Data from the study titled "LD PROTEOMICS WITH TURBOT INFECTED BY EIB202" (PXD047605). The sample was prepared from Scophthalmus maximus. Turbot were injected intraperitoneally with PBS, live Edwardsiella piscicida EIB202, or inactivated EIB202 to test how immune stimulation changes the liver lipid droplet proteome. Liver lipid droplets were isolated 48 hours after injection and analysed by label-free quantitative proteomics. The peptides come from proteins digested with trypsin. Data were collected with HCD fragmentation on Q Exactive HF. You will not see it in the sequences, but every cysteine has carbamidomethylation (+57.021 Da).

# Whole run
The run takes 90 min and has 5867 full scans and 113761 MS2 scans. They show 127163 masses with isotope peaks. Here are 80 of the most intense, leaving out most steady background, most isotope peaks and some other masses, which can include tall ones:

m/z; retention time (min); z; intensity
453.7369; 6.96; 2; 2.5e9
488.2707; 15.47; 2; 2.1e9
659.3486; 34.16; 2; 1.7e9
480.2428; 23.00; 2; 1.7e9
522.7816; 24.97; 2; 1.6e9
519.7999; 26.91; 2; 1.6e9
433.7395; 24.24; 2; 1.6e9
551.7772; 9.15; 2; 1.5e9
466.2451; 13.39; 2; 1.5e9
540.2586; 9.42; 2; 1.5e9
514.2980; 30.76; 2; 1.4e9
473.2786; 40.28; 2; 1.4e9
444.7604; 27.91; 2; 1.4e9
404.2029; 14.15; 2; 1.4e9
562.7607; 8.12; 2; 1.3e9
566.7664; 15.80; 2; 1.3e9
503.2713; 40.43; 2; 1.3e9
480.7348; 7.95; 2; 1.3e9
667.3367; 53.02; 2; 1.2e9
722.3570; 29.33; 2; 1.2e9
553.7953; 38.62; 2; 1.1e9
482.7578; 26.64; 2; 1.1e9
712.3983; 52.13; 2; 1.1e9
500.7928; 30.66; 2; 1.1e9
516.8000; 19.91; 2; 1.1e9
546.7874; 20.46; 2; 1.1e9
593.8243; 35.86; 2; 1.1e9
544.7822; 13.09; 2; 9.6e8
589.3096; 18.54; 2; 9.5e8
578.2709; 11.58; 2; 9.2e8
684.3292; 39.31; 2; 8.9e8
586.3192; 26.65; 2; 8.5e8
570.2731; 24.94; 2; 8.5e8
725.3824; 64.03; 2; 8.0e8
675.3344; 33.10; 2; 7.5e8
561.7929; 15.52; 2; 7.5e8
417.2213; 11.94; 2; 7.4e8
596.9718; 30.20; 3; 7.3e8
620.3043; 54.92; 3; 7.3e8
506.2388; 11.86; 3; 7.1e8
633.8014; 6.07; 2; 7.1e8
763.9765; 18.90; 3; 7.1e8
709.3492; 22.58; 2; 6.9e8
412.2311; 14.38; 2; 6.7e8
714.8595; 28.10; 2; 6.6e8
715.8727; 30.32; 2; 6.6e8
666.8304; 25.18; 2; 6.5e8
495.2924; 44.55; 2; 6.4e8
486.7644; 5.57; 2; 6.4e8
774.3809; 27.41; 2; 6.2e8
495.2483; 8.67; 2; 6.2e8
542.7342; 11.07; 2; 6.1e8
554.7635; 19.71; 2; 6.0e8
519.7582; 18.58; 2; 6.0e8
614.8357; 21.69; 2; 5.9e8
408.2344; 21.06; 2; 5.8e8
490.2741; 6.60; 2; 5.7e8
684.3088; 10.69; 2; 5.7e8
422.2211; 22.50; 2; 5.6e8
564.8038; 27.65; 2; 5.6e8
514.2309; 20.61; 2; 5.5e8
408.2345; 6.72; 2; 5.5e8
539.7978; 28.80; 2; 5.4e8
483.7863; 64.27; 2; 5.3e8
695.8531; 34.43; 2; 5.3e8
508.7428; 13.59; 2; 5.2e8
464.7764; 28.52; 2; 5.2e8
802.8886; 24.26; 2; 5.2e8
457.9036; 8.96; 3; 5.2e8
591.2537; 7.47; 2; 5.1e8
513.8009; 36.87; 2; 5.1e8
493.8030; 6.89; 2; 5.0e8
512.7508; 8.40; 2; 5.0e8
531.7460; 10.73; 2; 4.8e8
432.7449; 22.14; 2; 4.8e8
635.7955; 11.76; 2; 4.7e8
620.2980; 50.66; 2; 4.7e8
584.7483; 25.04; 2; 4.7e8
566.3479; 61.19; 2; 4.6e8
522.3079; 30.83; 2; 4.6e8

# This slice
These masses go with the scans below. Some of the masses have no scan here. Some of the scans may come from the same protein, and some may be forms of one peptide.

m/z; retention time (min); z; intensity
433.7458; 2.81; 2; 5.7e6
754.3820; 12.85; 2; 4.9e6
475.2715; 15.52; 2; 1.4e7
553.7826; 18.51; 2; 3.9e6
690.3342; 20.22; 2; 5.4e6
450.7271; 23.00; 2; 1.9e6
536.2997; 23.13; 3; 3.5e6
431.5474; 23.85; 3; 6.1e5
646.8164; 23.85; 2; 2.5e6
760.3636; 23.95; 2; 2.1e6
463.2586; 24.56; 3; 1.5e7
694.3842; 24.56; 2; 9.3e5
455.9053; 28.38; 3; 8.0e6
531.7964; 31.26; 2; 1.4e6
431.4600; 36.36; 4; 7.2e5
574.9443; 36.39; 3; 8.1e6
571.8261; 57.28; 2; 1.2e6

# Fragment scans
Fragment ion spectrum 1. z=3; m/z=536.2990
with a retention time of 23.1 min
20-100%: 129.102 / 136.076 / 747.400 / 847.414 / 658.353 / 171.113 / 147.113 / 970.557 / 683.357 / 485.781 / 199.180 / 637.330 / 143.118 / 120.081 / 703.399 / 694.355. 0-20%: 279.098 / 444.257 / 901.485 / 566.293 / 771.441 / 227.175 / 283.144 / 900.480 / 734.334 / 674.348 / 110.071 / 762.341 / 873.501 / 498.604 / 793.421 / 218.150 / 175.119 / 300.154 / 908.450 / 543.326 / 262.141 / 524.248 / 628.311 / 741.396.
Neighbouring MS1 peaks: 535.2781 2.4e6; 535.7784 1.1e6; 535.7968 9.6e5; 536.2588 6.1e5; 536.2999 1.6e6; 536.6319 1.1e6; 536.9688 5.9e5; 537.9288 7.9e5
Best candidate: IKEEHPGISIGDIAK 99%
Identified fragments: y1 (147.11), y2 (218.15), y7 (703.40), y9 (873.50), y10 (970.56), y10 2+ (485.78), y13 2+ (683.36), y14 2+ (747.40), y14 3+ (498.60), b5 (637.33), y1-H2O (129.10), y13-H2O 2+ (674.35), internal DIA (300.15), internal KEEH (524.25), immonium H (110.07)
Likely co-fragmented peptide: YDVQLYDR, 2+, precursor 536.26. Ions: y1 (175.12), b2 (279.10), y4 (566.29), y5 (694.36), y6 (793.42), y7 (908.45)

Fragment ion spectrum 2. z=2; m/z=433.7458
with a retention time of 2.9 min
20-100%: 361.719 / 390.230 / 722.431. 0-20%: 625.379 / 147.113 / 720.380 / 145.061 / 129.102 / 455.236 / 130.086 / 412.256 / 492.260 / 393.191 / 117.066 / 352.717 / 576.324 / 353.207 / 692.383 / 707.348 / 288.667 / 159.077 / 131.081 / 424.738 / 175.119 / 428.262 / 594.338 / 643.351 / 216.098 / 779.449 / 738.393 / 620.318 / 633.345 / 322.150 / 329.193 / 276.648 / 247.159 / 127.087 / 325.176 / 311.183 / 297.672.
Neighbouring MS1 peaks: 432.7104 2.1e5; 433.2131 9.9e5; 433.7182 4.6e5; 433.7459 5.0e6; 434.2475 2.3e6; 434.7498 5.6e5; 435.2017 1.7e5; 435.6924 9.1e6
Best candidate: SGPGRPPAK 99%
Identified fragments: y1 (147.11), y4 (412.26), y6 (625.38), y7 (722.43), y7 2+ (361.72), y8 (779.45), y8 2+ (390.23), b2 (145.06), b5 (455.24), b6 2+ (276.65), b7 2+ (325.18), b8 (720.38), y1-H2O (129.10), y1-NH3 (130.09), y7-NH3 2+ (353.21), a2 (117.07), a8 (692.38), prec-H2O 2+ (424.74), internal PGR (311.18), internal PGRPPA (576.32)

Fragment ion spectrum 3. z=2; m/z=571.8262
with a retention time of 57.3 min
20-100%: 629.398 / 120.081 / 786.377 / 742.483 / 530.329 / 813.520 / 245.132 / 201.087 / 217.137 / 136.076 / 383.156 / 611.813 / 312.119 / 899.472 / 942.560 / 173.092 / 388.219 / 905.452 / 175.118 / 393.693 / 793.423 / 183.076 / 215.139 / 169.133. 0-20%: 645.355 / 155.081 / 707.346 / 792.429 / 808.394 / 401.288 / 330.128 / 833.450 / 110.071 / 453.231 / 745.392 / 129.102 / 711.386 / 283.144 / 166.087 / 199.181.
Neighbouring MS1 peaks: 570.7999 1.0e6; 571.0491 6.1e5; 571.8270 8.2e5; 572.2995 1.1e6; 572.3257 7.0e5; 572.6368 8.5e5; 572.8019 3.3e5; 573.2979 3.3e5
Best candidate: EAEALVELLR 99%
Identified fragments: y1 (175.12), y3 (401.29), y4 (530.33), y5 (629.40), y6 (742.48), y7 (813.52), y8 (942.56), b2 (201.09), b3 (330.13), b2-H2O (183.08), b3-H2O (312.12), b4-H2O (383.16), a2 (173.09)

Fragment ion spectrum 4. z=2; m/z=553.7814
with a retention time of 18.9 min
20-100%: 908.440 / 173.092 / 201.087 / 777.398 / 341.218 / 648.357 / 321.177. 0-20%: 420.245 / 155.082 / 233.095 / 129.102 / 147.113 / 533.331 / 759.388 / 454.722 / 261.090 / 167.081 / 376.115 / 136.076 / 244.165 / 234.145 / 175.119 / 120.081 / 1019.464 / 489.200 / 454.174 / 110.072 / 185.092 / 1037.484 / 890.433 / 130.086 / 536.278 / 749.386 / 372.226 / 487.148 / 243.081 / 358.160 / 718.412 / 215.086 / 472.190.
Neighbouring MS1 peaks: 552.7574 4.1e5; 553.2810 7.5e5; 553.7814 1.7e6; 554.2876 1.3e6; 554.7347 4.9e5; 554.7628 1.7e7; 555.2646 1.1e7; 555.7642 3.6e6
Best candidate: EMQTYIPPK 99%
Identified fragments: y1 (147.11), y2 (244.17), y3 (341.22), y6 (718.41), b2 (261.09), y1-H2O (129.10), y1-NH3 (130.09), b2-H2O (243.08), b4-H2O (472.19), a2 (233.10), immonium Y (136.08)
Likely co-fragmented peptide: AEMEDLVSSK, 2+, precursor 554.76. Ions: b2 (201.09), y2 (234.15), y3 (321.18), y4 (420.25), y5 (533.33), y6 (648.36), y7 (777.40), y8 (908.44), y9 (1037.48)

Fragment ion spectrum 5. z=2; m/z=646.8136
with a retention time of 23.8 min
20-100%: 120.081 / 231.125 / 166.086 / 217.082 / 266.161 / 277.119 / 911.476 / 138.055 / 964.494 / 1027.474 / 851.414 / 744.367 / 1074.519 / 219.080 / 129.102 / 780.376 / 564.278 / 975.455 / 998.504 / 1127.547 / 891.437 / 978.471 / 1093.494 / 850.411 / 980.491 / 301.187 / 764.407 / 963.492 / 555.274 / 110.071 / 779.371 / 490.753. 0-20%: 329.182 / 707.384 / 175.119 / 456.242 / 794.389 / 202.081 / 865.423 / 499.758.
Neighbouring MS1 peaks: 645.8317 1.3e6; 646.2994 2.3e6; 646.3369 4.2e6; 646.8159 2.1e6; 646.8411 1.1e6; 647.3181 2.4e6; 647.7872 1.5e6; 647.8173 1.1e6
Best candidate: KHPGTSVGFSEF 99%
Identified fragments: y1 (166.09), y10 (1027.47), b2 (266.16), b7 (707.38), b8 (764.41), b9 (911.48), b9 2+ (456.24), b10 (998.50), b10 2+ (499.76), b11 (1127.55), b11 2+ (564.28), y2-H2O (277.12), b10-H2O (980.49), b10-H2O 2+ (490.75), b11-H2O 2+ (555.27), internal SE (217.08), immonium H (110.07), immonium F (120.08)

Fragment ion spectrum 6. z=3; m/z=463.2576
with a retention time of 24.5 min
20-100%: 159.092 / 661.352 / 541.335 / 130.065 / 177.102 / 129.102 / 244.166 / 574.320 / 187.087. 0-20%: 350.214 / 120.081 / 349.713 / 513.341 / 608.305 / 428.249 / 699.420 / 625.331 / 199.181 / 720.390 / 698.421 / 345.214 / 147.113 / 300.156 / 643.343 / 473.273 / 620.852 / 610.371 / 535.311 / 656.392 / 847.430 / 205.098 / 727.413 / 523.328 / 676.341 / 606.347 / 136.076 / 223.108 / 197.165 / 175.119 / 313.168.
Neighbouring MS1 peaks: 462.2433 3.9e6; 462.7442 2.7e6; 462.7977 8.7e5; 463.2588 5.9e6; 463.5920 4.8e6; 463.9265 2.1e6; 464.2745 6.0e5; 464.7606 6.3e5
Best candidate: KLGELWSTQTPK 99%
Identified fragments: y1 (147.11), y2 (244.17), y3 (345.21), y4 (473.27), y5 (574.32), y6 (661.35), y7 (847.43), b4 (428.25), b5 (541.34), b6 (727.41), y1-H2O (129.10), y6-H2O (643.34), b5-H2O (523.33), a5 (513.34), a6 (699.42), internal LGE (300.16), immonium W (159.09)

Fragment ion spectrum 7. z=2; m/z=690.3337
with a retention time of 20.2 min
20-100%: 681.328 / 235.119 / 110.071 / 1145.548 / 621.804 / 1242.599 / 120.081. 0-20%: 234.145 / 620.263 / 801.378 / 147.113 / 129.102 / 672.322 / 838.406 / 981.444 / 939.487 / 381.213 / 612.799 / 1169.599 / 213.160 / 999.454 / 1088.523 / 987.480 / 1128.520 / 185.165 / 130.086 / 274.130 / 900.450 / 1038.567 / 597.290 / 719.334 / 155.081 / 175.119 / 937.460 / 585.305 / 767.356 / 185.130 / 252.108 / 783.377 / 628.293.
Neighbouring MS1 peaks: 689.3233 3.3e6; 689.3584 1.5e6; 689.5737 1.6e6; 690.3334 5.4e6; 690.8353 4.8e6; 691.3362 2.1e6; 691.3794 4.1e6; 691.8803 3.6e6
Best candidate: HPGTSVGFSEFSK 99%
Identified fragments: y1 (147.11), y2 (234.15), y3 (381.21), y5 (597.29), y7 (801.38), y8 (900.45), y9 (987.48), y10 (1088.52), y11 (1145.55), y12 (1242.60), y12 2+ (621.80), b2 (235.12), b8 (783.38), b10 (999.45), y1-H2O (129.10), y1-NH3 (130.09), y12-H2O 2+ (612.80), b3-H2O (274.13), b10-H2O (981.44), b11-H2O (1128.52), prec-H2O 2+ (681.33), internal PG (155.08), immonium H (110.07), immonium F (120.08)

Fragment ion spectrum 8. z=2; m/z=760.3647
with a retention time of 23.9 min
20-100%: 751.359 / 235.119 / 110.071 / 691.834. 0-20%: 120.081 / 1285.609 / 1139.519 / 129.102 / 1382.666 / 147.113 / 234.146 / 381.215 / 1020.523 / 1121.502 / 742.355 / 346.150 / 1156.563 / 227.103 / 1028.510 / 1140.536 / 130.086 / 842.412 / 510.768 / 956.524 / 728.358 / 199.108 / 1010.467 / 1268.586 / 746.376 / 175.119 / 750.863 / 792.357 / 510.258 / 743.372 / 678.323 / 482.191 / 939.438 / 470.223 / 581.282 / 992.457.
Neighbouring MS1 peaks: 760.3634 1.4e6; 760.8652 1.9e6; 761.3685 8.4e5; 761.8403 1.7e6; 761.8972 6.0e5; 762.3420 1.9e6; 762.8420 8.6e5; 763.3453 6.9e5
Best candidate: HPEQSVNFAEFSK 99%
Identified fragments: y1 (147.11), y2 (234.15), y3 (381.22), y4 (510.26), y6 (728.36), y7 (842.41), y9 (1028.51), y10 (1156.56), y11 (1285.61), y12 (1382.67), y12 2+ (691.83), b2 (235.12), b6 (678.32), b7 (792.36), b8 (939.44), b8 2+ (470.22), b9 (1010.47), b10 (1139.52), y1-H2O (129.10), y1-NH3 (130.09), b3-H2O (346.15), b9-H2O (992.46), b10-H2O (1121.50), b11-H2O (1268.59), prec-H2O 2+ (751.36), internal PE-CO (199.11), internal PE (227.10), immonium H (110.07), immonium F (120.08)

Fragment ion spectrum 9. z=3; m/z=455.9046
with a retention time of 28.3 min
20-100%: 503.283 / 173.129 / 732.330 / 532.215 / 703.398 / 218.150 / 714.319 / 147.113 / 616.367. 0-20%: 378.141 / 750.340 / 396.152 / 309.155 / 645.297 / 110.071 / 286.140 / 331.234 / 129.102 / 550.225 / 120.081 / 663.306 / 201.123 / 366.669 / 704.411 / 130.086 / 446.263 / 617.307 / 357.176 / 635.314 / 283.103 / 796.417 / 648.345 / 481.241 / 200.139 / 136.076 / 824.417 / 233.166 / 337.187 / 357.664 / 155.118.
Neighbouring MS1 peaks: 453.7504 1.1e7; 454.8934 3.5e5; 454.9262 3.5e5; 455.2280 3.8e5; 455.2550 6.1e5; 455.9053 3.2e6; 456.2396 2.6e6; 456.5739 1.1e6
Compared with scan 1, this peptide measures about 241.18 Da lighter. Shared peaks include that scan's y1, y2 and y7. Moved by the same mass: that scan's b5 to 396.15 (b3 here).
Best candidate: EEHPGISIGDIAK 99%
Identified fragments: y1 (147.11), y2 (218.15), y3 (331.23), y4 (446.26), y5 (503.28), y6 (616.37), y7 (703.40), b3 (396.15), b5 (550.23), b6 (663.31), b7 (750.34), y1-H2O (129.10), y1-NH3 (130.09), y2-H2O (200.14), y2-NH3 (201.12), b3-H2O (378.14), b5-H2O (532.22), b6-H2O (645.30), b7-H2O (732.33), b7-H2O 2+ (366.67), a6 (635.31), internal IGD (286.14), internal GDIA (357.18), immonium H (110.07)

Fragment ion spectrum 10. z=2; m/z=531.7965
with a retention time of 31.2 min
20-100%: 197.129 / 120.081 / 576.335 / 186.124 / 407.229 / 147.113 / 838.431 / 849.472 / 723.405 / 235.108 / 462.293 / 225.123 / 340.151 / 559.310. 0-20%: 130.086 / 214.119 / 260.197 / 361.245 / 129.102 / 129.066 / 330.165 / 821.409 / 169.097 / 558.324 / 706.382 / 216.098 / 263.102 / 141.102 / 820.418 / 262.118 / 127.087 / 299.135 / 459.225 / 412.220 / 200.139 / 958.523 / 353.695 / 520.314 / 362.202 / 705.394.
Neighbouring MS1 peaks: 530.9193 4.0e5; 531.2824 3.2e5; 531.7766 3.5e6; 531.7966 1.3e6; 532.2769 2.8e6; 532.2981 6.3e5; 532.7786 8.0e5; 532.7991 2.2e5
Best candidate: NVSEIIPYK 99%
Identified fragments: y1 (147.11), y3 (407.23), y4 (520.31), y7 (849.47), b2 (214.12), y1-H2O (129.10), y1-NH3 (130.09), a2 (186.12), internal SEI (330.17)

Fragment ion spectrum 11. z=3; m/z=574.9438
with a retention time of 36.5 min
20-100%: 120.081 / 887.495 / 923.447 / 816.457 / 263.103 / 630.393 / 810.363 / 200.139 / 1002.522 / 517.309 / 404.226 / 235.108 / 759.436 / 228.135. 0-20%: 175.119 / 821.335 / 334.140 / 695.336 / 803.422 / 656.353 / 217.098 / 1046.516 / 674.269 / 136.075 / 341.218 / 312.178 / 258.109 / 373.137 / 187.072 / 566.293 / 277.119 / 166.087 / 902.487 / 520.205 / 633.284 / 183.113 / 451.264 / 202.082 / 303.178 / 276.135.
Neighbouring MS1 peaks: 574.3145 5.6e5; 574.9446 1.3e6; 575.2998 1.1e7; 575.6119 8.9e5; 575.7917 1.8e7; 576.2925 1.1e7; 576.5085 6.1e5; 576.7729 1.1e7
Best candidate: RPPSAFFVFCSDHR 90%
Identified fragments: y1 (175.12), y2 (312.18), y5 (674.27), y6 (821.34), b6 (656.35), b7 (803.42), b8 (902.49), immonium F (120.08)
Likely co-fragmented peptide: FDAGELITQR, 2+, precursor 575.30. Ions: b2 (263.10), y2 (303.18), b3 (334.14), y3 (404.23), y4 (517.31), b5 (520.21), y5 (630.39), b6 (633.28), y6 (759.44), y7 (816.46), y8 (887.50), y9 (1002.52)

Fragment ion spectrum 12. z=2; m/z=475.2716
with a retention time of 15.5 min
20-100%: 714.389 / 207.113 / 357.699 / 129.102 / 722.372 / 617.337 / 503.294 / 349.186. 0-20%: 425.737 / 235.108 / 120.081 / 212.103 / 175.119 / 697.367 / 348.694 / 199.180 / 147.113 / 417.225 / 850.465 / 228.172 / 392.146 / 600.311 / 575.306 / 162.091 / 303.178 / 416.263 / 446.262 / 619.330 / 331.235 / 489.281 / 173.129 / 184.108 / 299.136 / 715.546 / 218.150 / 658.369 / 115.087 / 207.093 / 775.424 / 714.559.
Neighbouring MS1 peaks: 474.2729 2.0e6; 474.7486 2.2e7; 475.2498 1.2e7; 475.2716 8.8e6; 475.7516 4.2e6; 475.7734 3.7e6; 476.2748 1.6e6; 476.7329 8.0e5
Best candidate: VKFEDLAK 99%
Identified fragments: y1 (147.11), y2 (218.15), y3 (331.24), y4 (446.26), y5 (575.31), y6 (722.37), y7 (850.47), y7 2+ (425.74), b2 (228.17), y1-H2O (129.10), y7-NH3 2+ (417.23), b6-H2O (714.39), b6-H2O 2+ (357.70), internal FED (392.15), immonium F (120.08)

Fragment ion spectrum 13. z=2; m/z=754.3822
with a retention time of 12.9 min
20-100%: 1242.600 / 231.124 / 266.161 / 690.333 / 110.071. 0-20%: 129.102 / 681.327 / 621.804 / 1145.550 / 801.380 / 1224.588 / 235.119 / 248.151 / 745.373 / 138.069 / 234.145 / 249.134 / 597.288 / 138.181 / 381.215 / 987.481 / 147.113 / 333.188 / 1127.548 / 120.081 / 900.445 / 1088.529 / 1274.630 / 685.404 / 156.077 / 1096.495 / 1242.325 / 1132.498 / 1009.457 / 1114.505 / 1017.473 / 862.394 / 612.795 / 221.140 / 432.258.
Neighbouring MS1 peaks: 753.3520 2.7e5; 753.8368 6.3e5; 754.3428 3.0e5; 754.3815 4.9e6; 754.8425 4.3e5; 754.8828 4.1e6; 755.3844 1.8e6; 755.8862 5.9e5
Relative to scan 7, the neutral mass is about 128.10 Da heavier. The peaks in common include that scan's y5, y7, y8, y9, y10, y11, y12 and y12 2+. Moved by the same mass: that scan's b10 to 1127.55 (b11 here).
Best candidate: KHPGTSVGFSEFSK 99%
Identified fragments: y1 (147.11), y2 (234.15), y3 (381.22), y5 (597.29), y7 (801.38), y8 (900.45), y9 (987.48), y10 (1088.53), y11 (1145.55), y12 (1242.60), y12 2+ (621.80), y13 2+ (690.33), b2 (266.16), b11 (1127.55), b13 2+ (681.33), y1-H2O (129.10), y12-H2O (1224.59), y12-H2O 2+ (612.80), b2-H2O (248.15), b2-NH3 (249.13), prec-H2O 2+ (745.37), internal HP (235.12), immonium H (110.07), immonium F (120.08)

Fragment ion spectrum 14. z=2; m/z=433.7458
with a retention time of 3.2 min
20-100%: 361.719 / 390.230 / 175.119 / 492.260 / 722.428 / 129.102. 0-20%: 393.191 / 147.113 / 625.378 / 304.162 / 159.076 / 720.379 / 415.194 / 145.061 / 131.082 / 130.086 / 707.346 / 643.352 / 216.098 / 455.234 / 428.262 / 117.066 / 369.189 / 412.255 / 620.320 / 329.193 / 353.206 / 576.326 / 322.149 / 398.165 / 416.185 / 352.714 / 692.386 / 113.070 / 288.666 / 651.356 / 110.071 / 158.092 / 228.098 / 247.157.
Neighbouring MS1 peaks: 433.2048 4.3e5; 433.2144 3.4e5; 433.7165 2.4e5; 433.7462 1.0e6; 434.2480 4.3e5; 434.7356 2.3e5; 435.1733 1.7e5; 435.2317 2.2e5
Same precursor as scan 2 and at about the same time. Shared peaks include that scan's b5, b8, y1, y4, y6, y7, y7 2+ and y8 2+.
Best candidate: SGPGRPPAK 99%
Identified fragments: y1 (147.11), y4 (412.26), y6 (625.38), y7 (722.43), y7 2+ (361.72), y8 2+ (390.23), b2 (145.06), b5 (455.23), b8 (720.38), y1-H2O (129.10), y1-NH3 (130.09), y7-NH3 2+ (353.21), a2 (117.07), a8 (692.39), internal PGRPPA (576.33)

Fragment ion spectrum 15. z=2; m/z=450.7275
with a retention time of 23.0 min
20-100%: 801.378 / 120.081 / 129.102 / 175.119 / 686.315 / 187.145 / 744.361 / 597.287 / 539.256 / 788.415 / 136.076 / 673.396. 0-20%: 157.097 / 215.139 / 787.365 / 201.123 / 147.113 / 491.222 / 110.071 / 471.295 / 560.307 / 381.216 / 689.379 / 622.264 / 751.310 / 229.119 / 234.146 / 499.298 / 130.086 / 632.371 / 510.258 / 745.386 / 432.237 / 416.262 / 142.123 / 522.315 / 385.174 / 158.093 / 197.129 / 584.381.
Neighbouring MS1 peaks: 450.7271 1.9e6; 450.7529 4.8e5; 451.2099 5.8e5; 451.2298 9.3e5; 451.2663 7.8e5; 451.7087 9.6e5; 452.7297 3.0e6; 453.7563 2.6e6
Relative to scan 7, the neutral mass is about 479.21 Da lighter. The peaks in common include that scan's y1, y2, y3, y5 and y7.
Best candidate: VGFSEFSK 99%
Identified fragments: y1 (147.11), y2 (234.15), y3 (381.22), y4 (510.26), y5 (597.29), y6 (744.36), y7 (801.38), b2 (157.10), y1-NH3 (130.09), a2 (129.10), immonium F (120.08)

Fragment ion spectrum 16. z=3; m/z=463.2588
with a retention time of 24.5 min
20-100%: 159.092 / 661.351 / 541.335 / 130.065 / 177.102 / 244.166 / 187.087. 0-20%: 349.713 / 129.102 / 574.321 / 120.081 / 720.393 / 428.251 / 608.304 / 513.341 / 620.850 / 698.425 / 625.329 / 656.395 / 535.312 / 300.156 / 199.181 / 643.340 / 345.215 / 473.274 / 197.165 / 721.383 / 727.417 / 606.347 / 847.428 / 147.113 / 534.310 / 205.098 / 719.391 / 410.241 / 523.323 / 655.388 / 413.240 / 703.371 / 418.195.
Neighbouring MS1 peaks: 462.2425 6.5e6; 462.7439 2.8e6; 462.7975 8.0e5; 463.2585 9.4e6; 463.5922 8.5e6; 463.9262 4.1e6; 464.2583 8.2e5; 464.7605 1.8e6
The same precursor as scan 6 and at about the same time. Recurring here: that scan's b6, y1, y2, y3, y4, y5, y6 and y7.
Best candidate: KLGELWSTQTPK 99%
Identified fragments: y1 (147.11), y2 (244.17), y3 (345.22), y4 (473.27), y5 (574.32), y6 (661.35), y7 (847.43), b4 (428.25), b5 (541.34), b6 (727.42), y1-H2O (129.10), y6-H2O (643.34), b4-H2O (410.24), b5-H2O (523.32), a5 (513.34), internal LGE (300.16), internal LGEL (413.24), internal STQT (418.20), immonium W (159.09)

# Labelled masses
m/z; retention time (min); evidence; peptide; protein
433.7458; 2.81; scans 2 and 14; SGPGRPPAK; hmgb2a
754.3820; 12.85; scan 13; KHPGTSVGFSEFSK; hmgb2a
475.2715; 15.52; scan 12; VKFEDLAK; hmgb2a
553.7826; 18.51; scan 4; EMQTYIPPK; hmgb2a
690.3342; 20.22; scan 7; HPGTSVGFSEFSK; hmgb2a
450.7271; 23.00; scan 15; VGFSEFSK; hmgb2a
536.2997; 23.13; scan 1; IKEEHPGISIGDIAK; hmgb2a
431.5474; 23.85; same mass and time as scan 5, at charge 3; KHPGTSVGFSEF; hmgb2a
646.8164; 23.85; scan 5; KHPGTSVGFSEF; hmgb2a
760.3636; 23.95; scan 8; HPEQSVNFAEFSK; a variant or close relative of hmgb2a
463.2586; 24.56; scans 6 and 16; KLGELWSTQTPK; hmgb2a
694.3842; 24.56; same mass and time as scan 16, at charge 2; KLGELWSTQTPK; hmgb2a
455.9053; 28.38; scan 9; EEHPGISIGDIAK; hmgb2a
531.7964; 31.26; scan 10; NVSEIIPYK; Ribosomal L1 domain-containing protein 1 (A0A6A4RR84)
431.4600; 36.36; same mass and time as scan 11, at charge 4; RPPSAFFVFCSDHR; hmgb2a
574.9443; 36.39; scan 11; RPPSAFFVFCSDHR; hmgb2a
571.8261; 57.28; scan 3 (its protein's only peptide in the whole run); EAEALVELLR; Hcy-binding domain-containing protein (A0A6A4TBI7) (rests on one peptide)

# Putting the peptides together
- Scans 1, 2, 4, 5, 6, 7, 8, 9, 11, 12, 13, 14, 15 and 16: 12 peptides of High mobility group protein B2 (hmgb2a, A0A8D3AAN1) or of its close relatives.